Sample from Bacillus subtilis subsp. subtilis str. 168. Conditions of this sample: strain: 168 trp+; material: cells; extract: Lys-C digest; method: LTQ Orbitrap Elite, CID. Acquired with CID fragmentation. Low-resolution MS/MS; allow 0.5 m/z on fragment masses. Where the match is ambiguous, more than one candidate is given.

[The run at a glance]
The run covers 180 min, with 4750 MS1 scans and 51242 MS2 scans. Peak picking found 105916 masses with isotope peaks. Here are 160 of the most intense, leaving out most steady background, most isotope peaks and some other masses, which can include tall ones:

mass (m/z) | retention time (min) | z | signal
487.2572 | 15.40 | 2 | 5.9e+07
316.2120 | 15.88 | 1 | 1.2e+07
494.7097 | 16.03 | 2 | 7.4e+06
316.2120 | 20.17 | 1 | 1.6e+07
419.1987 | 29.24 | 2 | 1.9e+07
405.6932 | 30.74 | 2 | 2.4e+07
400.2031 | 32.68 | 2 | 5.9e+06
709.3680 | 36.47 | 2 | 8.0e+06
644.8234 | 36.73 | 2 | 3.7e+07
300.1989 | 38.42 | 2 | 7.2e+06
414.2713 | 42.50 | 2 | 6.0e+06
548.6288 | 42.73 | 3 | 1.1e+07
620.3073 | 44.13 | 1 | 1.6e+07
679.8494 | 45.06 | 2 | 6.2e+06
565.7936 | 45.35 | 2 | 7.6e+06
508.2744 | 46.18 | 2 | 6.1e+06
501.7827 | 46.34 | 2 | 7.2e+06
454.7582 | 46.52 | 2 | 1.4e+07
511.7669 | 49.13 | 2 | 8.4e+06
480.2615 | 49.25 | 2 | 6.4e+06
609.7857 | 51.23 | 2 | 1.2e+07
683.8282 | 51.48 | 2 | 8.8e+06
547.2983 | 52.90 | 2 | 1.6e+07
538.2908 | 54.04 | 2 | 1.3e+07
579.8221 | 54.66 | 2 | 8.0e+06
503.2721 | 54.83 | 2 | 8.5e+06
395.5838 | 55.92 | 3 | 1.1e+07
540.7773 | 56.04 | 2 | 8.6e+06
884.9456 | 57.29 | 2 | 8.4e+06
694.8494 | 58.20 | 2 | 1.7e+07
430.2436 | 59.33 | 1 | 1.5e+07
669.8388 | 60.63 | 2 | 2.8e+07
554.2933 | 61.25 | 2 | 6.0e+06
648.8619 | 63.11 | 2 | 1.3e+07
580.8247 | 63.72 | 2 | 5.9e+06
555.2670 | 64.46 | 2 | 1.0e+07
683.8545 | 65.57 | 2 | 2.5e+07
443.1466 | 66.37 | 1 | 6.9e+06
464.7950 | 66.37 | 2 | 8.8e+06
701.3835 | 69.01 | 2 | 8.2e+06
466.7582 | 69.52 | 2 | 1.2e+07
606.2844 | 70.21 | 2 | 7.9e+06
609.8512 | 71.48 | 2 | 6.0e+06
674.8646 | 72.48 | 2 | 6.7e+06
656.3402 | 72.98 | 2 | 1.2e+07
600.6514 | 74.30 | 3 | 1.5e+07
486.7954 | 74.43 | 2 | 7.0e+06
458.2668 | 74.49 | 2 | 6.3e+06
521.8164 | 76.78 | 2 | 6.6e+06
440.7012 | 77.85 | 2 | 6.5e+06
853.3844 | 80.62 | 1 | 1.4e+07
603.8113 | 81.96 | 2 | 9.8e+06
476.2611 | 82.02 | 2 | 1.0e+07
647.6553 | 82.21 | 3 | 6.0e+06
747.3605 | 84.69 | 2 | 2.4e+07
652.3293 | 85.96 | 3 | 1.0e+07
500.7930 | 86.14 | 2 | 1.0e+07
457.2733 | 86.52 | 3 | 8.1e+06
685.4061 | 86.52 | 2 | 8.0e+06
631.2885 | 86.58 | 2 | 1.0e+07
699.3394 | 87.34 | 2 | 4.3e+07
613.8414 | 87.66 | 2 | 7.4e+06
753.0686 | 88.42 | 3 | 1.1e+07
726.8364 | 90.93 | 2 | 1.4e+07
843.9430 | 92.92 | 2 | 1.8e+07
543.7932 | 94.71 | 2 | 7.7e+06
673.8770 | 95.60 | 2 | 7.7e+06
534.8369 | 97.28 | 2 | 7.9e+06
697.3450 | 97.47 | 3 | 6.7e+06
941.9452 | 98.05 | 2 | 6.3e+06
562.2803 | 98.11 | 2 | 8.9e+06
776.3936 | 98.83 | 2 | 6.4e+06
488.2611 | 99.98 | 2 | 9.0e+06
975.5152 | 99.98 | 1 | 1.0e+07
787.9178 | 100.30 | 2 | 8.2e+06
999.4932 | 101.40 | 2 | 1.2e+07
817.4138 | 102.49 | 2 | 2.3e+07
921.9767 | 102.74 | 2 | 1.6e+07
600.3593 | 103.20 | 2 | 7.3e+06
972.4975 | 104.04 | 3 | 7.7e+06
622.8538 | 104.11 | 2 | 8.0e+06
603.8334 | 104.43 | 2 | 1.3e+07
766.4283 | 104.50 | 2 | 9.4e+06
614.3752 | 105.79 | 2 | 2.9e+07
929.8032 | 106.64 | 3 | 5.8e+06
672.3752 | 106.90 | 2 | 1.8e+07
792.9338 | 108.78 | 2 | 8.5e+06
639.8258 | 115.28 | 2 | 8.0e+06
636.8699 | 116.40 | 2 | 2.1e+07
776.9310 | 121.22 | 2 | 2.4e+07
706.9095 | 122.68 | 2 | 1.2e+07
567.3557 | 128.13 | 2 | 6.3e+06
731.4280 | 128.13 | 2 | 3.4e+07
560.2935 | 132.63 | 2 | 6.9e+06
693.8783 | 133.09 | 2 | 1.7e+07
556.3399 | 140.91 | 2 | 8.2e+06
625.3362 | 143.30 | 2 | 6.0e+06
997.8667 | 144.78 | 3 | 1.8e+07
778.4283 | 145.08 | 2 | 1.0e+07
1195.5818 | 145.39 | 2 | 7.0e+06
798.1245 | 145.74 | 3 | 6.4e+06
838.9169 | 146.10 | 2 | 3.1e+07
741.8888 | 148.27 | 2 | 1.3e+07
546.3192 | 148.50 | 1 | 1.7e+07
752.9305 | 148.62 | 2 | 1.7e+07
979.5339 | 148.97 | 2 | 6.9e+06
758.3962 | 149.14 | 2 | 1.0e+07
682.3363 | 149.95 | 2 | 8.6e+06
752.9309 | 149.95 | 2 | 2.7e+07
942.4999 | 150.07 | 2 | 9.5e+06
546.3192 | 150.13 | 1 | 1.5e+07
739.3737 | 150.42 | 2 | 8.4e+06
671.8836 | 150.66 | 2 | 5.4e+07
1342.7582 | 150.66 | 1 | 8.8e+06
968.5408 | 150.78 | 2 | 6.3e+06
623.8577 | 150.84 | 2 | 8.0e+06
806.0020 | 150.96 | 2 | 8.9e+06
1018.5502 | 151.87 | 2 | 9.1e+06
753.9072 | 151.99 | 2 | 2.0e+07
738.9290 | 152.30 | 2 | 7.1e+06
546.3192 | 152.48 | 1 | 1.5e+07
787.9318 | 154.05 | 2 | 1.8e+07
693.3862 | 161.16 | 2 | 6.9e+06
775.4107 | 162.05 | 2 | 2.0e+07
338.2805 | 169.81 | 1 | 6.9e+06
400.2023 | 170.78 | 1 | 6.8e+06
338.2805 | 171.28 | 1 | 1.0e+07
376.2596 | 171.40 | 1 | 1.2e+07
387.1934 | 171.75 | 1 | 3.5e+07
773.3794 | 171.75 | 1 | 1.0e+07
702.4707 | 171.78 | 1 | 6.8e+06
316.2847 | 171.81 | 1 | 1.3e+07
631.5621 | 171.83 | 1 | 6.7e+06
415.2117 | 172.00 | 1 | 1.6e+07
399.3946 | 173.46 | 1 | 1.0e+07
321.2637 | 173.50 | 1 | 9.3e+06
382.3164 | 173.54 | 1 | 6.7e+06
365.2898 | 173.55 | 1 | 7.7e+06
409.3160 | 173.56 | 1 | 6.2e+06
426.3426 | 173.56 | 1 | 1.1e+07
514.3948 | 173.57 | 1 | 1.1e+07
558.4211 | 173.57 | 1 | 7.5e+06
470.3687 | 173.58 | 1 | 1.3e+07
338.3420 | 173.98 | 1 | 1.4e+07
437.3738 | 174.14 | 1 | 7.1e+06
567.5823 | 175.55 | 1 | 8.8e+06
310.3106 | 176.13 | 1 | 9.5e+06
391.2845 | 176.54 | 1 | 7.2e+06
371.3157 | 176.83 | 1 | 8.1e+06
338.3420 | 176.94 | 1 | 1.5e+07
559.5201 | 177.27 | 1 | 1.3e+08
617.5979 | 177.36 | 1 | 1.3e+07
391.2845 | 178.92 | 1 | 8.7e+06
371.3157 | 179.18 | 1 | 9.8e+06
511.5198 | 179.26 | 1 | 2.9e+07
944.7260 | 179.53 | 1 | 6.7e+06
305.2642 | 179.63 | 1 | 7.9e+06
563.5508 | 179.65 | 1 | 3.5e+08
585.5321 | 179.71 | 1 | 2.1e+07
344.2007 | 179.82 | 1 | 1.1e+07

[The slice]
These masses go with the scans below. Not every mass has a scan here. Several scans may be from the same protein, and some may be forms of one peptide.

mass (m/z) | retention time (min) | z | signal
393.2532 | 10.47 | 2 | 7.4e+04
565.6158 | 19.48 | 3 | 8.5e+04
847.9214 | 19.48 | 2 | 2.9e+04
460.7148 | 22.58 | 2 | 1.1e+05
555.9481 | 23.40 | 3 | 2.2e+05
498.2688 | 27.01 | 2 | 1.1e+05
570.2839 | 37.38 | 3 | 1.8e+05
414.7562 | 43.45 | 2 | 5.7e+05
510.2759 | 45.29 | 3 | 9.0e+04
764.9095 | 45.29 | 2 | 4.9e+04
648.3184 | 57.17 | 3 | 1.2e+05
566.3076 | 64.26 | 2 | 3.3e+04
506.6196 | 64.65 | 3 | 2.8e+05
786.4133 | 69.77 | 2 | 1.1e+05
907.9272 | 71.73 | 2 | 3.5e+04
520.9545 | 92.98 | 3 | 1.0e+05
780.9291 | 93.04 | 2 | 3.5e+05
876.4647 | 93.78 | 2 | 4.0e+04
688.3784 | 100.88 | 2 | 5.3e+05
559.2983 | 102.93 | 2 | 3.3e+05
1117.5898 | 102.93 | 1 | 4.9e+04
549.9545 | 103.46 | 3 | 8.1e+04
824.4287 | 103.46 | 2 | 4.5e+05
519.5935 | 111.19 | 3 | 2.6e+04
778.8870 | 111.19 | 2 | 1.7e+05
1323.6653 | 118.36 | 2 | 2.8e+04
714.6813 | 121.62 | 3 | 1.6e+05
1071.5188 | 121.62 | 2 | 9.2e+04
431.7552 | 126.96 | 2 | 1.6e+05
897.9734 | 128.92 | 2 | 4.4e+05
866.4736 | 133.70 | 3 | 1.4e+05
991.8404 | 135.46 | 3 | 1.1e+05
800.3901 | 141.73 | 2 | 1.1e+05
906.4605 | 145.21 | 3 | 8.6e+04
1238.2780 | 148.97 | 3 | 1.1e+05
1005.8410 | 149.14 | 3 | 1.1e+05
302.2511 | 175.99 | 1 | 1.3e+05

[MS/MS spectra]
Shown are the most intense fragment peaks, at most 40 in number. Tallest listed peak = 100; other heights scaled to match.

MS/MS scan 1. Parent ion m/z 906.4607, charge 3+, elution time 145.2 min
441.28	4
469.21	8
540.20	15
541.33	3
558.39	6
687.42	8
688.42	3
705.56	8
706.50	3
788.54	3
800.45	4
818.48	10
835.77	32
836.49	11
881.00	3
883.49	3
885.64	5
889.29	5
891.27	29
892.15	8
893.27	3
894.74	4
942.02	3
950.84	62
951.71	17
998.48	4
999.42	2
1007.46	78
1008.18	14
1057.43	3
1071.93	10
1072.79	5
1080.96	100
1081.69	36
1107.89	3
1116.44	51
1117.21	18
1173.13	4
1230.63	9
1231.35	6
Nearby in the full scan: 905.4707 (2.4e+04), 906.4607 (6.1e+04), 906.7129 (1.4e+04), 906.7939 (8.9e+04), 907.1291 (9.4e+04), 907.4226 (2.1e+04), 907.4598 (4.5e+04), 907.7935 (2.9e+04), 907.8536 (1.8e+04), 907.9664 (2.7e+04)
Annotated peaks: 1081.69 (y10), 835.77 (y16++), 950.84 (y18++ +TE), 1007.46 (y19++ +L), 1080.96 (y20++ +F), 1116.44 (y21++ +A), 558.39 (b5), 705.56 (b6 +F), 818.48 (b7 +L), 891.27 (y17-H2O++), 1071.93 (y20-H2O++), 469.21 (b4-H2O), 540.20 (b5-H2O), 687.42 (b6-H2O), 800.45 (b7-H2O), 1230.63 (y23++ or a11), 541.33 (b5-H2O 13C), 688.42 (b6-H2O 13C), 706.50 (b6 13C)
Ranked matches:
* EEDLAFLTEPIFSGSGLNDVSIHVK (prob. 90%)
Protein: Surfactin synthase subunit 1 (srfAA, P27206)

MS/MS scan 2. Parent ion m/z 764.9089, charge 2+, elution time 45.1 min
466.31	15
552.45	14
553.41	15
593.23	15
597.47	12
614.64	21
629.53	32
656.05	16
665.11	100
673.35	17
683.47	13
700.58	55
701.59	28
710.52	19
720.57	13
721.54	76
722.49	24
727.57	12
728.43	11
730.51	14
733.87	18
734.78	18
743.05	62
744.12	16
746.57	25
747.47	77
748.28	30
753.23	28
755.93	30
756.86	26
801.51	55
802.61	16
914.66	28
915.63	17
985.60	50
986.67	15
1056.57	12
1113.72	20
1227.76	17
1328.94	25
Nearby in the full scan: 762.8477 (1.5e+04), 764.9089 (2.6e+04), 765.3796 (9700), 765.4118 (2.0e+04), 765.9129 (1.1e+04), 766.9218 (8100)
Annotated peaks: 466.31 (y3 +YRK), 629.53 (y4 +Y), 700.58 (y5 +A), 801.51 (y6 +T), 914.66 (y7 +L), 985.60 (y8 +A), 1056.57 (y9 +A), 1113.72 (y10 +G), 1227.76 (y11 +N), 614.64 (y11++), 1328.94 (y12 +T), 665.11 (y12++), 683.47 (y5-NH3), 597.47 (b7-H2O), 710.52 (b8-H2O), 755.93 (precursor-H2O++), 701.59 (y5 13C), 802.61 (y6 13C), 915.63 (y7 13C), 986.67 (y8 13C)
Ranked matches:
* TVTNGAALTAYYRK (prob. 99%)
Protein: Surfactin synthase subunit 1 (srfAA, P27206)

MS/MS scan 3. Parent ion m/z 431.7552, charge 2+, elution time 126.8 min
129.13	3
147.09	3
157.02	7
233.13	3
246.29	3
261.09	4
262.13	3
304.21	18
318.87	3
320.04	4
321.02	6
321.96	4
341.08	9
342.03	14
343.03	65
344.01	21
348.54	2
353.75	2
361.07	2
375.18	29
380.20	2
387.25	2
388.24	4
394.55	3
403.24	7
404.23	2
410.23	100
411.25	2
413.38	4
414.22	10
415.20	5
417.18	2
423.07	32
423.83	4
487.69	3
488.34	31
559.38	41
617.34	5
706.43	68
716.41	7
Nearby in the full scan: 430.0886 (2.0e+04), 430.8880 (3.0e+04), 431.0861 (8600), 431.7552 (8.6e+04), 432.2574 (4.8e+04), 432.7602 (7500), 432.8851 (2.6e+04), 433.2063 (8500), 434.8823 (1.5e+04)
Annotated peaks: 147.09 (y1 +K), 246.29 (y2 +V), 488.34 (y4 +LE), 559.38 (y5 +A), 706.43 (y6 +F), 353.75 (y6++), 157.02 (b1 +(carb)-L), 304.21 (b2 +F), 617.34 (b5 +ALE), 716.41 (b6 +V), 375.18 (b3 or y3), 423.07 (precursor-H2O++)
Ranked matches:
* (carb)-LFALEVK (prob. 80%)
* something else (prob. 20%)
Protein: Surfactin synthase subunit 1 (srfAA, P27206), if the peptide is right

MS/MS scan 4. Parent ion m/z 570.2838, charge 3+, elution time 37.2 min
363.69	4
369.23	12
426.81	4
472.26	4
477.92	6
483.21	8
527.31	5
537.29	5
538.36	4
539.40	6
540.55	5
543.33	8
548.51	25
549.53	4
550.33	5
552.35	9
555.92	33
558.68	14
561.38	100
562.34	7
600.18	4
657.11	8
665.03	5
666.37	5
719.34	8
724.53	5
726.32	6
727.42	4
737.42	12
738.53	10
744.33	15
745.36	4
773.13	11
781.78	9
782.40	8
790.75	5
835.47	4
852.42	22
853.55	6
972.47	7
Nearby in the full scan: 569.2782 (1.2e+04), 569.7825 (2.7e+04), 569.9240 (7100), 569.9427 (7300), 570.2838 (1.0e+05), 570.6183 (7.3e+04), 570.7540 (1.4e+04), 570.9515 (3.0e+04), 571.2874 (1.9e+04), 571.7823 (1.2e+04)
Annotated peaks: 537.29 (y4), 666.37 (y5 +E), 737.42 (y6 +A), 369.23 (y6++), 852.42 (y7 +D), 426.81 (y7++), 483.21 (y8++ +L), 472.26 (b4), 543.33 (b5 +A), 744.33 (b8 +GGS), 972.47 (b10 +LD), 665.03 (b13++ +AER), 781.78 (b15++ +FS), 719.34 (y6-H2O), 835.47 (y7-NH3), 726.32 (b8-H2O), 363.69 (b8-H2O++), 773.13 (b15-H2O++), 745.36 (b8 13C), 853.55 (y7 13C)
Ranked matches:
* (carb)-RNASAGGSLDAERFSK (prob. 70%)
* something else (prob. 30%)
Protein: Surfactin synthase subunit 1 (srfAA, P27206), if the peptide is right

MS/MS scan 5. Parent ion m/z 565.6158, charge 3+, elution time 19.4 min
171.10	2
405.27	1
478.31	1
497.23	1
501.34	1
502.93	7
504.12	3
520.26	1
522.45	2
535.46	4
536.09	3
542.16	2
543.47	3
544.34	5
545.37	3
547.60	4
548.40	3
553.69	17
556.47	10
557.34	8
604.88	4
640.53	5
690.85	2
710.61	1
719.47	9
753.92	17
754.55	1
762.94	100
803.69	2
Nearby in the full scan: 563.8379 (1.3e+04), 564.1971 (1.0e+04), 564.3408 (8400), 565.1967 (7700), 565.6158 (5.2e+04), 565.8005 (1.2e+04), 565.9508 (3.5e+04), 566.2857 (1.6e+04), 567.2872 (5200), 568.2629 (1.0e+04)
Annotated peaks: 604.88 (y10++), 640.53 (y11++ +A), 690.85 (y12++ +T), 719.47 (y13++ +G), 762.94 (y14++ +S), 753.92 (y14-H2O++)
Ranked matches:
* AVSGTAYTAPRNETEK (prob. 90%)
Protein: Surfactin synthase subunit 1 (srfAA, P27206)

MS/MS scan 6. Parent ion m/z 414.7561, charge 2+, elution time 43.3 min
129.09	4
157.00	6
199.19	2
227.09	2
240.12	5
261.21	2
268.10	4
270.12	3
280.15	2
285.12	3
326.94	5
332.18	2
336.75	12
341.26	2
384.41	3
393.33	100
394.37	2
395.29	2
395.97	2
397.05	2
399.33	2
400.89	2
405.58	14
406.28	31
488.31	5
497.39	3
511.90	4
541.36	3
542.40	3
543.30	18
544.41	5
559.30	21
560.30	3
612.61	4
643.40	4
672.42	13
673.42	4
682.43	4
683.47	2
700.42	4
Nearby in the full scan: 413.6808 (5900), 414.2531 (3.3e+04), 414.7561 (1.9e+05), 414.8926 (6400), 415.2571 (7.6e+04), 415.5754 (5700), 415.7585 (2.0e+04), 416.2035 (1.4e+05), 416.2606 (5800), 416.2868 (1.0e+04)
Annotated peaks: 261.21 (y3 +GGK), 488.31 (y5 +RA), 559.30 (y6 +A), 280.15 (y6++), 672.42 (y7 +L), 336.75 (y7++), 157.00 (b1 +(carb)-L), 270.12 (b2 +L), 341.26 (b3 +A), 497.39 (b4 +R), 682.43 (b7 +AGG), 541.36 (y6-H2O), 405.58 (precursor-H2O++), 560.30 (y6 13C), 673.42 (y7 13C), 683.47 (b7 13C)
Ranked matches:
* (carb)-LLARAGGK (prob. 85%)
* something else (prob. 15%)
Protein: Surfactin synthase subunit 1 (srfAA, P27206)

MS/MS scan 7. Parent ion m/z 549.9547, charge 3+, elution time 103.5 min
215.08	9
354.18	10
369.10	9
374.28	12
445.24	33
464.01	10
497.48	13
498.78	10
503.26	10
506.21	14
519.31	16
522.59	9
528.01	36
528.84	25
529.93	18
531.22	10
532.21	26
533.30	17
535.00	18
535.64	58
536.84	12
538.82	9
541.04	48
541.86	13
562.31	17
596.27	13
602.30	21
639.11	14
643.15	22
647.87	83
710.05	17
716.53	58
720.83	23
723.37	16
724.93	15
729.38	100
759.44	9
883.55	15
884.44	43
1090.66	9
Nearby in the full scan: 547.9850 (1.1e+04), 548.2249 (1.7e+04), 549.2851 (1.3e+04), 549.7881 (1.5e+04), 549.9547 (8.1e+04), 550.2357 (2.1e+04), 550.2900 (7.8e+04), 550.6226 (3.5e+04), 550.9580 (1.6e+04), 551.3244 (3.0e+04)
Annotated peaks: 374.28 (y4), 445.24 (y5 +A), 759.44 (y8 +SNL), 531.22 (y11++ +TSI), 647.87 (y13++ +PH), 729.38 (y14++ +Y), 354.18 (b2 +(carb)-FY), 1090.66 (b9), 602.30 (b10++ +L)
Ranked matches:
* (carb)-FYPHTSISNLAGIGK (prob. 85%)
* something else (prob. 15%)
Protein: Surfactin synthase subunit 1 (srfAA, P27206)

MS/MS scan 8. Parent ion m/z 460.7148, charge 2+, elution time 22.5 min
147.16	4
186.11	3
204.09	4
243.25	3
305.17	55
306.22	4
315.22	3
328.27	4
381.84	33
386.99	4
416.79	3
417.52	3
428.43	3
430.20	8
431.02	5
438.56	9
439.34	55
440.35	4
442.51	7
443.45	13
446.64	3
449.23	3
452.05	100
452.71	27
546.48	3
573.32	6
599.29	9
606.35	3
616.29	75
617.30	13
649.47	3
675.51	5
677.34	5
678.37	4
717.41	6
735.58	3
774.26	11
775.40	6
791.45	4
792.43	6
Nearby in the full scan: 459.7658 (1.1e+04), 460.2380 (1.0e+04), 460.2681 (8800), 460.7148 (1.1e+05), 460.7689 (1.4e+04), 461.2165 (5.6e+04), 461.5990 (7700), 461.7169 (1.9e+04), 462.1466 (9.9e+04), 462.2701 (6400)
Annotated peaks: 147.16 (y1 +K), 204.09 (y2 +G), 305.17 (y3 +T), 606.35 (y5 +WD), 381.84 (y6++ +R), 315.22 (b2 +(carb)-DR), 616.29 (b4 +WD), 717.41 (b5 +T), 774.26 (b6 +G), 186.11 (y2-H2O), 599.29 (b4-NH3), 452.05 (precursor-H2O++), 617.30 (b4 13C), 775.40 (b6 13C)
Ranked matches:
* (carb)-DRWDTGK (prob. 85%)
* something else (prob. 15%)
Protein: Surfactin synthase subunit 1 (srfAA, P27206)

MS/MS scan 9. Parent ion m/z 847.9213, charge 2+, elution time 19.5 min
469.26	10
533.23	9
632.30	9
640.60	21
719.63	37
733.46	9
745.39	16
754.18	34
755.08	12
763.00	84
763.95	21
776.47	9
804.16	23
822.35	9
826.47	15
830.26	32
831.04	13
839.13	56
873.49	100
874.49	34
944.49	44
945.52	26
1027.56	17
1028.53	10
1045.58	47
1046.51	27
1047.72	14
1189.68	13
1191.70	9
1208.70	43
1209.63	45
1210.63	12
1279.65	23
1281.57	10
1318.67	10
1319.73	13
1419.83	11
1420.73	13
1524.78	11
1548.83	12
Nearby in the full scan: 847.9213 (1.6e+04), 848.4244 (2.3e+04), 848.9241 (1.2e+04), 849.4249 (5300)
The same neutral mass as scan 5, at another charge and at about the same time. Shared peaks include that scan's y11++, y13++ and y14++.
Annotated peaks: 776.47 (y6), 873.49 (y7 +P), 944.49 (y8 +A), 1045.58 (y9 +T), 1208.70 (y10 +Y), 1279.65 (y11 +A), 640.60 (y11++), 719.63 (y13++ +GT), 1524.78 (y14 +S), 763.00 (y14++), 822.35 (b9), 1189.68 (b12 +PRN), 1318.67 (b13 +E), 1419.83 (b14 +T), 1548.83 (b15 +E), 1027.56 (y9-H2O), 1191.70 (y10-NH3), 1420.73 (y13-NH3), 469.26 (b6-H2O), 632.30 (b7-H2O), 733.46 (b8-H2O), 839.13 (precursor-H2O++), 874.49 (y7 13C), 945.52 (y8 13C), 1046.51 (y9 13C)
Ranked matches:
* AVSGTAYTAPRNETEK (prob. 99%)
Protein: Surfactin synthase subunit 1 (srfAA, P27206)

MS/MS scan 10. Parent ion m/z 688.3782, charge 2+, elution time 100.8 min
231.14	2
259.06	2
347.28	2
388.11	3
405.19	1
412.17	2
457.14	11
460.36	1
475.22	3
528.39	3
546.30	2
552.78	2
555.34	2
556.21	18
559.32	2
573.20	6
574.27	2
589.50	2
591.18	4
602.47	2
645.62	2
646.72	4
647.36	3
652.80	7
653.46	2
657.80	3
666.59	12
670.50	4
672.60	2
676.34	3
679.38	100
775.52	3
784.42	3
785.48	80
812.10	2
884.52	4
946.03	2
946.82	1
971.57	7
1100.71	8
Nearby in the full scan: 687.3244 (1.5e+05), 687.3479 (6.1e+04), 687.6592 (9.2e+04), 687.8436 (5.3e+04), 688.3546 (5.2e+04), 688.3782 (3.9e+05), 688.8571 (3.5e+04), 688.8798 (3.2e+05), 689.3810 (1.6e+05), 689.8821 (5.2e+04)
Annotated peaks: 785.48 (y7), 884.52 (y8 +V), 971.57 (y9 +S), 1100.71 (y10 +E), 405.19 (b3 +QFE), 591.18 (b5 +SV), 670.50 (y6-H2O), 259.06 (b2-NH3), 388.11 (b3-NH3), 475.22 (b4-NH3), 573.20 (b5-H2O), 679.38 (precursor-H2O++)
Ranked matches:
* QFESVPELVSLK (prob. 99%)
Protein: Surfactin synthase subunit 1 (srfAA, P27206)

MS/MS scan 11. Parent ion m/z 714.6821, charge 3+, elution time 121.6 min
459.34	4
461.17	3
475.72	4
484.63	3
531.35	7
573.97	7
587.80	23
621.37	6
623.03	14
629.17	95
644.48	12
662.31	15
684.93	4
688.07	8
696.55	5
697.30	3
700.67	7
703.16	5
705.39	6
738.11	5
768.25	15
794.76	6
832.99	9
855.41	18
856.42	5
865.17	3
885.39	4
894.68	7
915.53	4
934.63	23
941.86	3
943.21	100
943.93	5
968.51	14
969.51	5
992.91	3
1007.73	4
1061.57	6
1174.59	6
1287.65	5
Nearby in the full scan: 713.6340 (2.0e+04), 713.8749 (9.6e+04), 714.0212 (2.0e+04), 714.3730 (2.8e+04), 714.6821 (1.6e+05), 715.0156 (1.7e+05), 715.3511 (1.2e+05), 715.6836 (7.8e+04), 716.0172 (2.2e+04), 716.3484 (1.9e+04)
Annotated peaks: 461.17 (y4), 621.37 (y5 +C(cam)), 768.25 (y6 +F), 855.41 (y7 +S), 968.51 (y8 +L), 738.11 (y12++), 894.68 (y15++ +EAL), 943.21 (y16++ +P), 629.17 (y16+++), 662.31 (y17+++ +V), 1061.57 (b9), 531.35 (b9++), 1174.59 (b10 +I), 587.80 (b10++), 1287.65 (b11 +L), 644.48 (b11++), 688.07 (b12++ +S), 623.03 (y16-H2O+++), 915.53 (b8-H2O), 856.42 (y7 13C), 969.51 (y8 13C)
Ranked matches:
* (carb)-DVPEALHQQILSFC(cam)EANK (prob. 80%)
* something else (prob. 20%)
Protein: Surfactin synthase subunit 1 (srfAA, P27206), if the peptide is right

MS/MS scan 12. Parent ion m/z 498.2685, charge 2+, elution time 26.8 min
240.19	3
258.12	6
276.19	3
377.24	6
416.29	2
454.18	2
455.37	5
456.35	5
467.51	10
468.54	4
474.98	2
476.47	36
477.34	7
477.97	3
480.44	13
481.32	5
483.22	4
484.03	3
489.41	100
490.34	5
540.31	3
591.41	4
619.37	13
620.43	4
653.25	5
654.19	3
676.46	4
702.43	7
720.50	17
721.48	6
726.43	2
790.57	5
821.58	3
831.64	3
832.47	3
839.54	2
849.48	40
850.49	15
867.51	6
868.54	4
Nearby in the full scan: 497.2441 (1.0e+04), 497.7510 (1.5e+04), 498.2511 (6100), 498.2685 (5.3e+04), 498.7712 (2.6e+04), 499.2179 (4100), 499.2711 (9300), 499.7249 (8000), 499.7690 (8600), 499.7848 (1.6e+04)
Annotated peaks: 276.19 (y2 +EK), 377.24 (y3 +T), 540.31 (y4 +Y), 726.43 (y5 +W), 839.54 (y6 +I), 456.35 (b3 +RIW), 619.37 (b4 +Y), 720.50 (b5 +T), 849.48 (b6 +E), 258.12 (y2-H2O), 702.43 (b5-H2O), 832.47 (b6-NH3), 591.41 (a4), 489.41 (precursor-H2O++), 620.43 (b4 13C), 721.48 (b5 13C), 850.49 (b6 13C)
Ranked matches:
* RIWYTEK (prob. 99%)
Protein: Surfactin synthase subunit 1 (srfAA, P27206)

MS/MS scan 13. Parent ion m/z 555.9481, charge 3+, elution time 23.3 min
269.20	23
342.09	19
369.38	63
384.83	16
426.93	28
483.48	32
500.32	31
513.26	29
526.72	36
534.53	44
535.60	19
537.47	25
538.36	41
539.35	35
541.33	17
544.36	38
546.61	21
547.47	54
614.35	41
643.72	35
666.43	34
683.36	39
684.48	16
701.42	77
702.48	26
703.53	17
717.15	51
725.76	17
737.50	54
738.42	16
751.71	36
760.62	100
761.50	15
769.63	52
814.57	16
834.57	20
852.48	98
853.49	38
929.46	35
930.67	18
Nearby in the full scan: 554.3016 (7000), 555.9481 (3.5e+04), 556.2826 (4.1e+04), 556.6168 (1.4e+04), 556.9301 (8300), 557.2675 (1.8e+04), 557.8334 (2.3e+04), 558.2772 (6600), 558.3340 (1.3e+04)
Annotated peaks: 537.47 (y4), 269.20 (y4++), 666.43 (y5 +E), 737.50 (y6 +A), 369.38 (y6++), 852.48 (y7 +D), 426.93 (y7++), 483.48 (y8++ +L), 526.72 (y9++ +S), 500.32 (b5), 614.35 (b7 +GG), 701.42 (b8 +S), 814.57 (b9 +L), 929.46 (b10 +D), 643.72 (b13++ +AER), 717.15 (b14++ +F), 760.62 (b15++ +S), 702.48 (b8 13C), 738.42 (y6 13C), 853.49 (y7 13C)
Ranked matches:
* RNASAGGSLDAERFSK (prob. 99%)
Protein: Surfactin synthase subunit 1 (srfAA, P27206)

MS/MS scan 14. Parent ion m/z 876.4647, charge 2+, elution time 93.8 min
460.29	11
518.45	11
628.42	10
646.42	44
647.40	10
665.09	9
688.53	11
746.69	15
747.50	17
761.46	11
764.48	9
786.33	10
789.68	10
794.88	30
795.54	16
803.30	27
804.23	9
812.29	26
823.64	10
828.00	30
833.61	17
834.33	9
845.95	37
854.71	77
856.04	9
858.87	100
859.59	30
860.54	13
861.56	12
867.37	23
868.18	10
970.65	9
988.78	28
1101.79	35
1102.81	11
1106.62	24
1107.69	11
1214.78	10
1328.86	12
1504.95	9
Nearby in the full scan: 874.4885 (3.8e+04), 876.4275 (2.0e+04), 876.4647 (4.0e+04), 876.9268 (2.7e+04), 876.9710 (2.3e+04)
Annotated peaks: 646.42 (y5), 761.46 (y6 +D), 1101.79 (y9 +LIN), 1214.78 (y10 +L), 1328.86 (y11 +N), 665.09 (y11++), 746.69 (y12++ +Y), 794.88 (y13++ +P), 764.48 (b6), 1106.62 (b9 +IND), 688.53 (b11++ +LR), 1504.95 (b12 +E), 628.42 (y5-H2O), 970.65 (y8-H2O), 747.50 (b6-NH3), 859.59 (b7-H2O), 867.37 (precursor-H2O++), 647.40 (y5 13C), 1102.81 (y9 13C), 1107.69 (b9 13C)
Ranked matches:
* YPYNLLINDLRETK (prob. 90%)
Protein: Surfactin synthase subunit 1 (srfAA, P27206)

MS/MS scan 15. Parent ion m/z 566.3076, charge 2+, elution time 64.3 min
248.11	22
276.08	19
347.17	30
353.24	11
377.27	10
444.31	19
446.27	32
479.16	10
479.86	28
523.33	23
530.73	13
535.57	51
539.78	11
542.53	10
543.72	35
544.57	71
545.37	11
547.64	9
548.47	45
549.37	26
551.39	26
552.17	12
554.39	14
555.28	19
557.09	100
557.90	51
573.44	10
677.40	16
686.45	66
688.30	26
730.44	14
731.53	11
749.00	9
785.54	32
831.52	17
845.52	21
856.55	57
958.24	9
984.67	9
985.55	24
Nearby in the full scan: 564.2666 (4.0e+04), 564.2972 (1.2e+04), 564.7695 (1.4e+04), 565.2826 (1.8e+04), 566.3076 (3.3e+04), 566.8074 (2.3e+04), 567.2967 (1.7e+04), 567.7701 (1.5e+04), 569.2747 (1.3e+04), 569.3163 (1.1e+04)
Annotated peaks: 444.31 (y4), 573.44 (y5 +E), 686.45 (y6 +I), 785.54 (y7 +V), 856.55 (y8 +A), 446.27 (b4), 688.30 (b6 +IE), 985.55 (b9 +PAE), 555.28 (y5-H2O), 248.11 (a2), 276.08 (b2 or y2), 347.17 (b3 or y3), 557.09 (precursor-H2O++)
Ranked matches:
* (cam)-AFAVIEPAEK (prob. 45%)
* something else (prob. 55%)
Protein: Surfactin synthase subunit 1 (srfAA, P27206), if the peptide is right

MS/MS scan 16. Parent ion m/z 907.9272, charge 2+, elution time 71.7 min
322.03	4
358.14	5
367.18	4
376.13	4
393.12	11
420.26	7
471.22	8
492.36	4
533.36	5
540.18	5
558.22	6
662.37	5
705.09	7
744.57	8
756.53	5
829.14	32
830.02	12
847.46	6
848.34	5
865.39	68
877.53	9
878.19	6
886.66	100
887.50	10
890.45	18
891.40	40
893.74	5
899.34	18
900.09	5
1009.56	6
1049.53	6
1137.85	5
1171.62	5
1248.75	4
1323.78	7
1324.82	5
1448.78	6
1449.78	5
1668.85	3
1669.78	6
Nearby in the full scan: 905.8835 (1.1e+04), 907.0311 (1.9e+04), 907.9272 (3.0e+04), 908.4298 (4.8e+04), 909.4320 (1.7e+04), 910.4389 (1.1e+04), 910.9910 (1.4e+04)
Annotated peaks: 367.18 (y3 +GYK), 1009.56 (y9), 1323.78 (y11 +WQ), 662.37 (y11++), 829.14 (y14++ +YAV), 322.03 (b2 +(carb)-DY), 393.12 (b3 +A), 492.36 (b4 +V), 1049.53 (b8), 1248.75 (b10 +QA), 1448.78 (b12 +AE), 1668.85 (b14 +GY), 744.57 (b13-H2O++), 865.39 (a7), 899.34 (precursor-H2O++), 1324.82 (y11 13C), 1449.78 (b12 13C)
Ranked matches:
* (carb)-DYAVWQSRQAAEGYK (prob. 85%)
* something else (prob. 15%)
Protein: Surfactin synthase subunit 1 (srfAA, P27206)

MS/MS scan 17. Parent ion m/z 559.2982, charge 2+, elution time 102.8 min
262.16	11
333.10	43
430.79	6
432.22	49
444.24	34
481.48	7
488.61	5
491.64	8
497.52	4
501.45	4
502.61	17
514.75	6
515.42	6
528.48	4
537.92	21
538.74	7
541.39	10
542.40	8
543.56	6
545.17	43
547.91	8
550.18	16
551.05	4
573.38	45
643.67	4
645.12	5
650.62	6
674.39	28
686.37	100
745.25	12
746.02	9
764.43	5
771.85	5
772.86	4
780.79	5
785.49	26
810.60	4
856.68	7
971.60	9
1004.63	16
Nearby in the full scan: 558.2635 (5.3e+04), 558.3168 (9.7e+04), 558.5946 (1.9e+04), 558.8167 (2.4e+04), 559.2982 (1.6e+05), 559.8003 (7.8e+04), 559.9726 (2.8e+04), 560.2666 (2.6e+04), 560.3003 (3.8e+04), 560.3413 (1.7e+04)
Annotated peaks: 444.24 (y4), 573.38 (y5 +E), 686.37 (y6 +I), 785.49 (y7 +V), 502.61 (y9++ +FA), 262.16 (b2 +(carb)-AF), 333.10 (b3 +A), 432.22 (b4 +V), 545.17 (b5 +I), 674.39 (b6 +E), 971.60 (b9 +PAE), 550.18 (precursor-H2O++)
Ranked matches:
* (carb)-AFAVIEPAEK (prob. 90%)
Protein: Surfactin synthase subunit 1 (srfAA, P27206)

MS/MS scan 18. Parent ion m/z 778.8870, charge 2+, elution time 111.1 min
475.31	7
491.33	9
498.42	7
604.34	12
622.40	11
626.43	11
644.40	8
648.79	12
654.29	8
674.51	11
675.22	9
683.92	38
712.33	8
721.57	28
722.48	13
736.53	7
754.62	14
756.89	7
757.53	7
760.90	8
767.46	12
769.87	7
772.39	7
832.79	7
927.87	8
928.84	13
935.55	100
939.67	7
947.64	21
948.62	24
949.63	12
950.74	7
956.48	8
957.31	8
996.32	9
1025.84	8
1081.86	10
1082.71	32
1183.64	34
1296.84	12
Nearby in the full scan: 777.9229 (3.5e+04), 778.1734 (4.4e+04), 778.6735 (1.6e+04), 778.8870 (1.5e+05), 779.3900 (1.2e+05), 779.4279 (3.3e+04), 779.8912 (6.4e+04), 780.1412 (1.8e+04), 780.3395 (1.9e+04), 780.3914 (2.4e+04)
Annotated peaks: 675.22 (y6), 772.39 (y7 +P), 935.55 (y8 +Y), 1082.71 (y9 +F), 1183.64 (y10 +T), 1296.84 (y11 +I), 648.79 (y11++), 475.31 (b4), 622.40 (b5 +F), 604.34 (b5-H2O), 767.46 (b6-H2O), 757.53 (a6), 769.87 (precursor-H2O++)
Ranked matches:
* MEITFYPLTDAQK (prob. 99%)
Protein: Surfactin synthase subunit 1 (srfAA, P27206)

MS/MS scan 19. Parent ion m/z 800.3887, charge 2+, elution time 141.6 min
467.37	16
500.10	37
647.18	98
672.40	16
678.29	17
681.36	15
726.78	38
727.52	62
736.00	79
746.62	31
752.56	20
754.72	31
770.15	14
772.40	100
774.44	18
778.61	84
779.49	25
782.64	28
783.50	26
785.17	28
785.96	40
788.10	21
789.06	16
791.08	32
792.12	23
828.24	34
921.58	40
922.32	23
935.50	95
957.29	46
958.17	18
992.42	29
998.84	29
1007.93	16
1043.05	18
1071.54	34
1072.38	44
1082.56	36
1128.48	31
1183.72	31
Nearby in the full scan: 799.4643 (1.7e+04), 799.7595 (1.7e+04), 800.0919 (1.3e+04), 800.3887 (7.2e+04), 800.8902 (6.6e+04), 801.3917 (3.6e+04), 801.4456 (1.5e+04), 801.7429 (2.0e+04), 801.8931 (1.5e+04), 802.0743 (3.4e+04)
Annotated peaks: 772.40 (y7), 935.50 (y8 +Y), 1082.56 (y9 +F), 1183.72 (y10 +T), 828.24 (b6), 791.08 (precursor-H2O++)
Ranked matches:
* (carb)-MEITFYPLTDAQK (prob. 30%)
* something else (prob. 70%)
Protein: Surfactin synthase subunit 1 (srfAA, P27206), if the peptide is right

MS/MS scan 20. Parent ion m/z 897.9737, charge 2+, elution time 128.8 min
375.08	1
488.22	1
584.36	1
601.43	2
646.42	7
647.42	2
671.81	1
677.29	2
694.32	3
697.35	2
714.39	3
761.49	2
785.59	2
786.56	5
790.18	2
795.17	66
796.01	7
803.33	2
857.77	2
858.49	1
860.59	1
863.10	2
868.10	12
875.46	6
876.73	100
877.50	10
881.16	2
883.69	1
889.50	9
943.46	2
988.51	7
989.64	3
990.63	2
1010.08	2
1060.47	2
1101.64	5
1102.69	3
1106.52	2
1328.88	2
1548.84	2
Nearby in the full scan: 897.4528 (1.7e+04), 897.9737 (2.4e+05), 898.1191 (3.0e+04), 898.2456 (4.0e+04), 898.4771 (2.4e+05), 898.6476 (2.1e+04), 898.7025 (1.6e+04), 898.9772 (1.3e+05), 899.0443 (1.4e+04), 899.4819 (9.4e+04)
Relative to scan 14, the neutral mass is about 43.02 Da heavier. Recurring here: that scan's y5, y9 and y13++.
Annotated peaks: 646.42 (y5), 875.46 (y7 +ND), 988.51 (y8 +I), 1101.64 (y9 +L), 795.17 (y13++), 694.32 (b5), 677.29 (b5-NH3), 647.42 (y5 13C), 989.64 (y8 13C), 1102.69 (y9 13C)
Ranked matches:
* (carb)-YPYNLLINDLRETK (prob. 85%)
* something else (prob. 15%)
Protein: Surfactin synthase subunit 1 (srfAA, P27206)

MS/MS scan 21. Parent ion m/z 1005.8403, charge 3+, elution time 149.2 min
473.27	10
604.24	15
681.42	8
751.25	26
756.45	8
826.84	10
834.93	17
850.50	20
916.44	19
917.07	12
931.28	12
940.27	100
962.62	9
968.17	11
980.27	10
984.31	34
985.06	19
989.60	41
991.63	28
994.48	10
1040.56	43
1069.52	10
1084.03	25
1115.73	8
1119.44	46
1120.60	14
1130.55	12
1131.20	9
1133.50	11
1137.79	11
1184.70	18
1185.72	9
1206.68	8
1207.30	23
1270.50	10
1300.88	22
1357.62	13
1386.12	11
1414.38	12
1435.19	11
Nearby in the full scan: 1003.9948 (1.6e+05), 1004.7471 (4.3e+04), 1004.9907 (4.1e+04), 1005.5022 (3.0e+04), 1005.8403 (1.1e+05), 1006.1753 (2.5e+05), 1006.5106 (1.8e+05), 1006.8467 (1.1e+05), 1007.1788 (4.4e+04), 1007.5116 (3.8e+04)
Annotated peaks: 756.45 (y6), 1069.52 (y10), 1184.70 (y11 +D), 834.93 (y15++), 940.27 (y17++ +PL), 989.60 (y18++ +V), 1084.03 (y20++ +ST), 1133.50 (y21++ +V), 1300.88 (y24++ +GMF), 1357.62 (y25++ +L), 473.27 (b4), 604.24 (b5 +M), 751.25 (b6 +F), 850.50 (b7 +V), 916.44 (b16++), 1130.55 (b21++), 1386.12 (b25++), 1435.19 (b26++ +V), 1119.44 (b10-H2O), 1206.68 (y22++ or a11), 1120.60 (b10-H2O 13C), 1185.72 (y11 13C)
Ranked matches:
* (carb)-QMLGMFVSTVPLRTNIDGGQAFSEFVK (prob. 90%)
Protein: Surfactin synthase subunit 1 (srfAA, P27206)

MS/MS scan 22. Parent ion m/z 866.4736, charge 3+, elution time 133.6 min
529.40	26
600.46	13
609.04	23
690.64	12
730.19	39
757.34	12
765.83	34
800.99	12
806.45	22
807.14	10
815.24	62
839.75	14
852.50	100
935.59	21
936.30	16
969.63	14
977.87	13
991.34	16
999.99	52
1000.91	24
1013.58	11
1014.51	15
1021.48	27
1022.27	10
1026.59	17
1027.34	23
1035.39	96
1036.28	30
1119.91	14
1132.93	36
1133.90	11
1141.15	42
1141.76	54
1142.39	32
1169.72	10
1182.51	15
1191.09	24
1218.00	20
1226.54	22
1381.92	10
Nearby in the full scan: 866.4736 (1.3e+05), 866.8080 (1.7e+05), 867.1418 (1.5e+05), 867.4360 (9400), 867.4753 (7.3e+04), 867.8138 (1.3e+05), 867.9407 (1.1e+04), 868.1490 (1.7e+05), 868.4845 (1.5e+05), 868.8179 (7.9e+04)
Annotated peaks: 529.40 (y5), 600.46 (y6 +A), 969.63 (y9 +IQQ), 1381.92 (y13), 609.04 (b10++), 730.19 (b12++ +IE), 765.83 (b13++ +A), 815.24 (b14++ +V), 935.59 (b16++ +IQ), 999.99 (b17++ +Q), 1035.39 (b18++ +A), 690.64 (b18+++), 1141.15 (b20++ +PD), 1191.09 (b21++ +V), 1226.54 (b22++ +A), 1013.58 (b8-NH3)
Ranked matches:
* (carb)-VRGYRIELGEIEAVIQQAPDVAK (prob. 30%)
* something else (prob. 70%)
Protein: Surfactin synthase subunit 1 (srfAA, P27206), if the peptide is right

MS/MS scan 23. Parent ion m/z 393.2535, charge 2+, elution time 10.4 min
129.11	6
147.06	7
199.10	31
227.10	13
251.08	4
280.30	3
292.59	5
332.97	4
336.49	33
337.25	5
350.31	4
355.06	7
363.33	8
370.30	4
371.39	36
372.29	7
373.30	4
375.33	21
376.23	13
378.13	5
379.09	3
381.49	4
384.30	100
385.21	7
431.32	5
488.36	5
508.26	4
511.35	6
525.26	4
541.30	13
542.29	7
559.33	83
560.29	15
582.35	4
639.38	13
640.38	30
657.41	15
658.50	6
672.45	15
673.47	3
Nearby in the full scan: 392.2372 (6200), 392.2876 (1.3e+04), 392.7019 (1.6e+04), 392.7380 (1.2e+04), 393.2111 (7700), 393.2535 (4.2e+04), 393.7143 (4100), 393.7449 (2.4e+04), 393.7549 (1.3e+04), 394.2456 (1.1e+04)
Compared with scan 6, this peptide measures about 43.01 Da lighter. Shared peaks include scan 6's y5, y6, y7 and y7++. Moved by the same mass: scan 6's b2 to 227.10, b7 to 639.38.
Annotated peaks: 147.06 (y1 +K), 488.36 (y5), 559.33 (y6 +A), 672.45 (y7 +L), 336.49 (y7++), 227.10 (b2 +LL), 525.26 (b5 +ARA), 582.35 (b6 +G), 639.38 (b7 +G), 129.11 (y1-H2O), 541.30 (y6-H2O), 508.26 (b5-NH3), 199.10 (a2), 384.30 (precursor-H2O++), 560.29 (y6 13C), 673.47 (y7 13C)
Ranked matches:
* LLARAGGK (prob. 99%)
Protein: Surfactin synthase subunit 1 (srfAA, P27206)

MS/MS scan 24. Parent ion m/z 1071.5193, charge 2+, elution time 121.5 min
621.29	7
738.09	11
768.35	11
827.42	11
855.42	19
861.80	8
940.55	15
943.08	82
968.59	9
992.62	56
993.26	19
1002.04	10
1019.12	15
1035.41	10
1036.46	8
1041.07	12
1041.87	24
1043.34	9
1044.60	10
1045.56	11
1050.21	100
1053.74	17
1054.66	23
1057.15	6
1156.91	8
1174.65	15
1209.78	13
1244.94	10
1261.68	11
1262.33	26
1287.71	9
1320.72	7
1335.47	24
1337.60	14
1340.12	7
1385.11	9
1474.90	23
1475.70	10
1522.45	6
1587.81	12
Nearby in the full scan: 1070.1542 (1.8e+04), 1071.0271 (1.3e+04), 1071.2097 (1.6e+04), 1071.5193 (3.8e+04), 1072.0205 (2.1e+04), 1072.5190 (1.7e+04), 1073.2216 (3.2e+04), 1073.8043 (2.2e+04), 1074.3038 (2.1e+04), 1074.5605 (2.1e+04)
Annotated peaks: 621.29 (y5), 768.35 (y6 +F), 855.42 (y7 +S), 968.59 (y8 +L), 1209.78 (y10 +QI), 1337.60 (y11 +Q), 1474.90 (y12 +H), 738.09 (y12++), 1587.81 (y13 +L), 943.08 (y16++ +PEA), 992.62 (y17++ +V), 1174.65 (b10), 1287.71 (b11 +L), 1320.72 (y11-NH3), 1044.60 (b9-NH3)
Ranked matches:
* (carb)-DVPEALHQQILSFC(cam)EANK (prob. 80%)
* something else (prob. 20%)
Protein: Surfactin synthase subunit 1 (srfAA, P27206), if the peptide is right

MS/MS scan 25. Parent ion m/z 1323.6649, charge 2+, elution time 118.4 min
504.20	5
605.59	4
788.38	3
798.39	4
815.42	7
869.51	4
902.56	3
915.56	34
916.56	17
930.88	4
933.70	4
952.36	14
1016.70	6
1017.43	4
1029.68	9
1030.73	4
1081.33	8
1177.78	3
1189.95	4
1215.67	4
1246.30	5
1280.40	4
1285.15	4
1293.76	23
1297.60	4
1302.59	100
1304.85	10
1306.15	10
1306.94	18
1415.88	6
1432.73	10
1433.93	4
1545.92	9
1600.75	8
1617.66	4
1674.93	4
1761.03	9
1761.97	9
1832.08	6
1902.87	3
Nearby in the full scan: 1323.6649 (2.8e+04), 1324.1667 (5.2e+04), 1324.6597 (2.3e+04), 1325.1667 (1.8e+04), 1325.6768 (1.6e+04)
Annotated peaks: 605.59 (y5), 915.56 (y8 +PGR), 1029.68 (y9 +N), 1304.85 (y11 +QF), 1432.73 (y12 +Q), 1545.92 (y13 +I), 1761.03 (y15 +SQ), 1832.08 (y16 +A), 952.36 (y17++ +A), 1016.70 (y18++ +E), 1081.33 (y19++ +E), 815.42 (b7), 1415.88 (y12-NH3), 869.51 (b8-NH3), 1600.75 (b14-NH3), 1030.73 (y9 13C), 1433.93 (y12 13C), 1761.97 (y15 13C)
Ranked matches:
* (carb)-LLSEEEAASQIQQFNPGRTPYPK (prob. 75%)
* something else (prob. 25%)
Protein: Surfactin synthase subunit 1 (srfAA, P27206), if the peptide is right

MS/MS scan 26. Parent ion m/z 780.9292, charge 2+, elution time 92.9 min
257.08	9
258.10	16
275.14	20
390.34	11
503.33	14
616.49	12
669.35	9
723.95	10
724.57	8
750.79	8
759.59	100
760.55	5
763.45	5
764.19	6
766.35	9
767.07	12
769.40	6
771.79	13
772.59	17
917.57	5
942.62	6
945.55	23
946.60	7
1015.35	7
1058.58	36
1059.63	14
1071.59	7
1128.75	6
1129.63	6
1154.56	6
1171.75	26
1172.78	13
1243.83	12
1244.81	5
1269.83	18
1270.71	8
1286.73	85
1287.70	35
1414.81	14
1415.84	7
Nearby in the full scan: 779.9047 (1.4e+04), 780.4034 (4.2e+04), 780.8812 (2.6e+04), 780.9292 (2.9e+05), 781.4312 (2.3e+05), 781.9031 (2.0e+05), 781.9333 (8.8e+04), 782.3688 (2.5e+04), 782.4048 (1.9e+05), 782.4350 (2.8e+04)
Annotated peaks: 275.14 (y2 +QK), 390.34 (y3 +D), 503.33 (y4 +L), 616.49 (y5 +I), 723.95 (y12++), 669.35 (b6), 945.55 (b8 +LY), 1058.58 (b9 +I), 1171.75 (b10 +L), 1286.73 (b11 +D), 1414.81 (b12 +Q), 258.10 (y2-NH3), 1154.56 (b10-NH3), 1269.83 (b11-NH3), 917.57 (a8), 257.08 (a3 or y2-H2O), 771.79 (precursor-H2O++), 946.60 (b8 13C), 1059.63 (b9 13C), 1172.78 (b10 13C), 1270.71 (b11-NH3 13C), 1287.70 (b11 13C), 1415.84 (b12 13C)
Ranked matches:
* (carb)-ALGNNRLYILDQK (prob. 90%)
Protein: Surfactin synthase subunit 1 (srfAA, P27206)

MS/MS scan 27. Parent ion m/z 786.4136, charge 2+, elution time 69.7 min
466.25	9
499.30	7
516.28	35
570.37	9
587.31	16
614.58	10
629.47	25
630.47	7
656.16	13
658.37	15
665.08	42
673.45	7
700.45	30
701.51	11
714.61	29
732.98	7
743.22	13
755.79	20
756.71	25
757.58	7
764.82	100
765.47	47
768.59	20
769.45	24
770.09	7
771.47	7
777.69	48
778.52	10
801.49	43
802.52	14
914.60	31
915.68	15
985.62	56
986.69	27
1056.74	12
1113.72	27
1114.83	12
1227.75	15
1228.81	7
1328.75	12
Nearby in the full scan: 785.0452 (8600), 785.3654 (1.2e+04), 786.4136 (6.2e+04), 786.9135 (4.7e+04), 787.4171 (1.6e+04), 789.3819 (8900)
Compared with scan 2, this peptide measures about 43.01 Da heavier. Shared peaks include that scan's y7, y8, y9, y10, y11, y11++, y12 and y12++.
Annotated peaks: 466.25 (y3 +YRK), 629.47 (y4 +Y), 700.45 (y5 +A), 801.49 (y6 +T), 914.60 (y7 +L), 985.62 (y8 +A), 1056.74 (y9 +A), 1113.72 (y10 +G), 1227.75 (y11 +N), 614.58 (y11++), 1328.75 (y12 +T), 665.08 (y12++), 714.61 (y13++ +V), 516.28 (b5), 587.31 (b6 +A), 658.37 (b7 +A), 771.47 (b8 +L), 499.30 (b5-NH3), 570.37 (b6-NH3), 777.69 (precursor-H2O++), 701.51 (y5 13C), 802.52 (y6 13C), 915.68 (y7 13C), 986.69 (y8 13C), 1114.83 (y10 13C), 1228.81 (y11 13C)
Ranked matches:
* (carb)-TVTNGAALTAYYRK (prob. 90%)
Protein: Surfactin synthase subunit 1 (srfAA, P27206)

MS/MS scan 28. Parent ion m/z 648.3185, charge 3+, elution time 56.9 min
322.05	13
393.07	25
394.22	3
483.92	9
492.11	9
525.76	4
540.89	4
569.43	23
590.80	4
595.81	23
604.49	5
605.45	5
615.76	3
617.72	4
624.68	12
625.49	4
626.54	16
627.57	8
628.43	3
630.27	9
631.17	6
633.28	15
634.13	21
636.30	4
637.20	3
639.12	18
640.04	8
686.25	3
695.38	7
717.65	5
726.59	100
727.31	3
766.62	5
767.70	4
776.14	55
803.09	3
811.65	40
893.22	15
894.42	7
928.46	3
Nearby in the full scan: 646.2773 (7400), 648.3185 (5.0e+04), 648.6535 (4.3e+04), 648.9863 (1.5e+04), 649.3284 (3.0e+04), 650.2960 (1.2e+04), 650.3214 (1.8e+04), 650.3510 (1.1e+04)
Against scan 16, this peptide measures about 128.09 Da heavier. Shared peaks include that scan's b2, b3 and b4. Shifted by that mass, divided by the ion's charge: scan 16's y11++ to 726.59 (y12++ here).
Annotated peaks: 695.38 (y6), 569.43 (y10++), 633.28 (y11++ +Q), 726.59 (y12++ +W), 776.14 (y13++ +V), 811.65 (y14++ +A), 595.81 (y15+++ +Y), 322.05 (b2 +(carb)-DY), 393.07 (b3 +A), 492.11 (b4 +V), 893.22 (b7 or y15++), 394.22 (b3 13C)
Ranked matches:
* (carb)-DYAVWQSRQAAEGYKK (prob. 85%)
* something else (prob. 15%)
Protein: Surfactin synthase subunit 1 (srfAA, P27206)

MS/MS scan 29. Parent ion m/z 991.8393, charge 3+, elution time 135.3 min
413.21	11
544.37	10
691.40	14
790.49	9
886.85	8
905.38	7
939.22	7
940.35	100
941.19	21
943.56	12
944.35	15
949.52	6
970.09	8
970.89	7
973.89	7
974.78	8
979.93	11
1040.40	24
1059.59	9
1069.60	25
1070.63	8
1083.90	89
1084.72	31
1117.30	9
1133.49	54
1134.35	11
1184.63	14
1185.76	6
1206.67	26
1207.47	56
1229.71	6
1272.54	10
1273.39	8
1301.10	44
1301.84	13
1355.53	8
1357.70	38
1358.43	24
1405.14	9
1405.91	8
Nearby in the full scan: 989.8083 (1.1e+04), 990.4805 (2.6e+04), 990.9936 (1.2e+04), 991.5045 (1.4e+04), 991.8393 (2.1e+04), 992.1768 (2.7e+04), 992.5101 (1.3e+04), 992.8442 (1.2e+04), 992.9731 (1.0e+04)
Annotated peaks: 1069.60 (y10), 1184.63 (y11 +D), 940.35 (y17++), 1040.40 (y19++ +TV), 1083.90 (y20++ +S), 1133.49 (y21++ +V), 1206.67 (y22++ +F), 1272.54 (y23++ +M), 1301.10 (y24++ +G), 1357.70 (y25++ +L), 905.38 (y25+++), 413.21 (b4-NH3), 544.37 (b5-NH3), 691.40 (b6-NH3), 790.49 (b7-NH3), 943.56 (b17-H2O++), 1355.53 (b25-H2O++ or b25-NH3++), 1405.14 (b26-H2O++ or b26-NH3++), 1070.63 (y10 13C), 1185.76 (y11 13C)
Ranked matches:
* QMLGMFVSTVPLRTNIDGGQAFSEFVK picked at isotope +1 (prob. 55%)
* QMLGMFVSTVPLRTN(deam)IDGGQAFSEFVK (prob. 30%)
Protein: Surfactin synthase subunit 1 (srfAA, P27206)

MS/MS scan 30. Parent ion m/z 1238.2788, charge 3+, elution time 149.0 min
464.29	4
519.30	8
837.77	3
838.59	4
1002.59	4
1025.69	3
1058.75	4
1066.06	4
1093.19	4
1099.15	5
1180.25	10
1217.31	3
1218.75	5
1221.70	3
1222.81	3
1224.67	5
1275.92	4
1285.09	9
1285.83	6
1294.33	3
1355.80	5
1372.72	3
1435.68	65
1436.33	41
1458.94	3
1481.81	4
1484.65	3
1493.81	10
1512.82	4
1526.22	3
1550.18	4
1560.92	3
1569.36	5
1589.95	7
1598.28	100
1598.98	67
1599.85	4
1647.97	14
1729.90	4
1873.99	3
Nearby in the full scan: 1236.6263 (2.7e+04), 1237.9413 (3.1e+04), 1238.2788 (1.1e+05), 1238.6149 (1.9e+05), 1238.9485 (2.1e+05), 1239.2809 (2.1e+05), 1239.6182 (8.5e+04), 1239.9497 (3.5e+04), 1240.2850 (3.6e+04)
Annotated peaks: 464.29 (y4), 837.77 (y7 +FIL), 1355.80 (y12), 1484.65 (y13 +E), 1873.99 (y16 +YIL), 1285.09 (y22++), 1435.68 (y25++ +PGF), 1598.28 (y28++ +PID), 519.30 (b6), 1598.98 (b16), 1275.92 (y22-H2O++), 1224.67 (b13-H2O), 1285.83 (a14), 1599.85 (b16 13C)
Ranked matches:
* AGGAYVPIDPGFPAERIQYILEDC(cam)GADFILTESK (prob. 90%)
Protein: Surfactin synthase subunit 1 (srfAA, P27206)

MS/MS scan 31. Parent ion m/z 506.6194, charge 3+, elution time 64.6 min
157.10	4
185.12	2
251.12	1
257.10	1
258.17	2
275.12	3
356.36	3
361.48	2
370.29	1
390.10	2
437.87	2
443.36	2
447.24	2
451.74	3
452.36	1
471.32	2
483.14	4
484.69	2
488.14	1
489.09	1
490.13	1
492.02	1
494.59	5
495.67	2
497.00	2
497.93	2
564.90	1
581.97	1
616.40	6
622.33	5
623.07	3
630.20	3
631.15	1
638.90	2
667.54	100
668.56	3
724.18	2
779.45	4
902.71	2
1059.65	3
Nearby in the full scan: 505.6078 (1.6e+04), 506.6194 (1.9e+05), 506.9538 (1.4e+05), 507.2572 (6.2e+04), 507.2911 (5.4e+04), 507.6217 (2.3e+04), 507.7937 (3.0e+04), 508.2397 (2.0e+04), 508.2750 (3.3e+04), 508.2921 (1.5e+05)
Against scan 26, this peptide measures about 43.01 Da lighter. The peaks in common include that scan's y2, y5 and y12++.
Annotated peaks: 275.12 (y2 +QK), 616.40 (y5 +ILD), 779.45 (y6 +Y), 447.24 (y7++ +L), 667.54 (y11++), 724.18 (y12++ +L), 185.12 (b2 +AL), 451.74 (b8++), 622.33 (b11++ +ILD), 258.17 (y2-NH3), 437.87 (y7-H2O++), 157.10 (a2)
Ranked matches:
* ALGNNRLYILDQK (prob. 99%)
Protein: Surfactin synthase subunit 1 (srfAA, P27206)

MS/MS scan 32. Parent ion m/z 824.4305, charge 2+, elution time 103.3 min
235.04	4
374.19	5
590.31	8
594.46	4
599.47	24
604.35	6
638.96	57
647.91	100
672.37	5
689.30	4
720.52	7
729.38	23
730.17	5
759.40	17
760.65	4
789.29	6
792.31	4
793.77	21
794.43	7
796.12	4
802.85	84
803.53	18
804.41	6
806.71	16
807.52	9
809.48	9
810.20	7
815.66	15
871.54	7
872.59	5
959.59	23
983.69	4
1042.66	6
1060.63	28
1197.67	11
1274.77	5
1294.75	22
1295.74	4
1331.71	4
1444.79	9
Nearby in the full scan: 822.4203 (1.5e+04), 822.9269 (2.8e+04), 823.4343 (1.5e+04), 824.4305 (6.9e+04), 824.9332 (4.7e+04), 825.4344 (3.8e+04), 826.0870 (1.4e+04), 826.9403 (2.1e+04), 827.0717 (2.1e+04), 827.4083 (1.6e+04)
The same neutral mass as scan 7, in a different charge state and at about the same time. Shared peaks include scan 7's y4, y8, y13++ and y14++.
Annotated peaks: 374.19 (y4), 672.37 (y7 +NLA), 759.40 (y8 +S), 959.59 (y10 +SI), 1060.63 (y11 +T), 1197.67 (y12 +H), 599.47 (y12++), 1294.75 (y13 +P), 647.91 (y13++), 729.38 (y14++ +Y), 689.30 (b5), 1274.77 (b11), 1331.71 (b12 +G), 1444.79 (b13 +I), 1042.66 (y11-H2O), 590.31 (y12-H2O++), 638.96 (y13-H2O++), 720.52 (y14-H2O++), 871.54 (b7-H2O), 815.66 (precursor-H2O++), 1295.74 (y13 13C)
Ranked matches:
* (carb)-FYPHTSISNLAGIGK (prob. 85%)
* something else (prob. 15%)
Protein: Surfactin synthase subunit 1 (srfAA, P27206)

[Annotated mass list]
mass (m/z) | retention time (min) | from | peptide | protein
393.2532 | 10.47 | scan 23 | LLARAGGK | srfAA
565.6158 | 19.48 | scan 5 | AVSGTAYTAPRNETEK | srfAA
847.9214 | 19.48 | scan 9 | AVSGTAYTAPRNETEK | srfAA
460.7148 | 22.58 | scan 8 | (carb)-DRWDTGK | srfAA
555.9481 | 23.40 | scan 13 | RNASAGGSLDAERFSK | srfAA
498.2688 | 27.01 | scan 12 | RIWYTEK | srfAA
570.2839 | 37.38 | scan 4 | (carb)-RNASAGGSLDAERFSK (uncertain) | srfAA, if the peptide is right
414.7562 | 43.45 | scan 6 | (carb)-LLARAGGK | srfAA
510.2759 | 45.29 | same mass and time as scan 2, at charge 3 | TVTNGAALTAYYRK | srfAA
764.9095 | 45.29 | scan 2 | TVTNGAALTAYYRK | srfAA
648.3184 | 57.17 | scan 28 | (carb)-DYAVWQSRQAAEGYKK | srfAA
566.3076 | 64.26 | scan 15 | (cam)-AFAVIEPAEK (only a guess) | srfAA, if the peptide is right
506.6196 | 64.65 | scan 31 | ALGNNRLYILDQK | srfAA
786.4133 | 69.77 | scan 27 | (carb)-TVTNGAALTAYYRK | srfAA
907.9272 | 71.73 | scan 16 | (carb)-DYAVWQSRQAAEGYK | srfAA
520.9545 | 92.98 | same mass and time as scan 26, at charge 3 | (carb)-ALGNNRLYILDQK | srfAA
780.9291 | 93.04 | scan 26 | (carb)-ALGNNRLYILDQK | srfAA
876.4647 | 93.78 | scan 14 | YPYNLLINDLRETK | srfAA
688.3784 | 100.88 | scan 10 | QFESVPELVSLK | srfAA
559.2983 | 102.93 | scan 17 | (carb)-AFAVIEPAEK | srfAA
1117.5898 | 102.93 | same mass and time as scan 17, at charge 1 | (carb)-AFAVIEPAEK | srfAA
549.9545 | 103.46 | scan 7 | (carb)-FYPHTSISNLAGIGK | srfAA
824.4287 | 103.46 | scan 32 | (carb)-FYPHTSISNLAGIGK | srfAA
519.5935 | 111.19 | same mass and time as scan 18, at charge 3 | MEITFYPLTDAQK | srfAA
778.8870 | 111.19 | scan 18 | MEITFYPLTDAQK | srfAA
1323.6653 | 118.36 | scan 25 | (carb)-LLSEEEAASQIQQFNPGRTPYPK (uncertain) | srfAA, if the peptide is right
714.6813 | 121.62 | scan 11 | (carb)-DVPEALHQQILSFC(cam)EANK (uncertain) | srfAA, if the peptide is right
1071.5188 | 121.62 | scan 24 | (carb)-DVPEALHQQILSFC(cam)EANK (uncertain) | srfAA, if the peptide is right
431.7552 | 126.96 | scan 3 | (carb)-LFALEVK (uncertain) | srfAA, if the peptide is right
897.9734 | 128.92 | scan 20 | (carb)-YPYNLLINDLRETK | srfAA
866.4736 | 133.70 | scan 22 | (carb)-VRGYRIELGEIEAVIQQAPDVAK (only a guess) | srfAA, if the peptide is right
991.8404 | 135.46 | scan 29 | QMLGMFVSTVPLRTNIDGGQAFSEFVK picked at isotope +1 (uncertain) | srfAA
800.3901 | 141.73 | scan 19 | (carb)-MEITFYPLTDAQK (only a guess) | srfAA, if the peptide is right
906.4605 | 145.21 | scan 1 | EEDLAFLTEPIFSGSGLNDVSIHVK | srfAA
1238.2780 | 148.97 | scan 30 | AGGAYVPIDPGFPAERIQYILEDC(cam)GADFILTESK | srfAA
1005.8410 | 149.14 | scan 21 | (carb)-QMLGMFVSTVPLRTNIDGGQAFSEFVK | srfAA
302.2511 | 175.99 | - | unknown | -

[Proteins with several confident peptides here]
- Scans 1, 2, 5, 6, 7, 8, 9, 10, 12, 13, 14, 16, 17, 18, 20, 21, 23, 26, 27, 28, 29, 30, 31 and 32: 17 peptides of Surfactin synthase subunit 1 (srfAA, P27206). These scans cover residues 1-35, 202-229, 287-313, 328-341, 362-393, 446-453, 534-567, 677-690, 782-794, 963-978, 1049-1058 and 1220-1235 of its 3587 residues. Scans 3, 4, 11, 15, 19, 22, 24 and 25 may belong here too.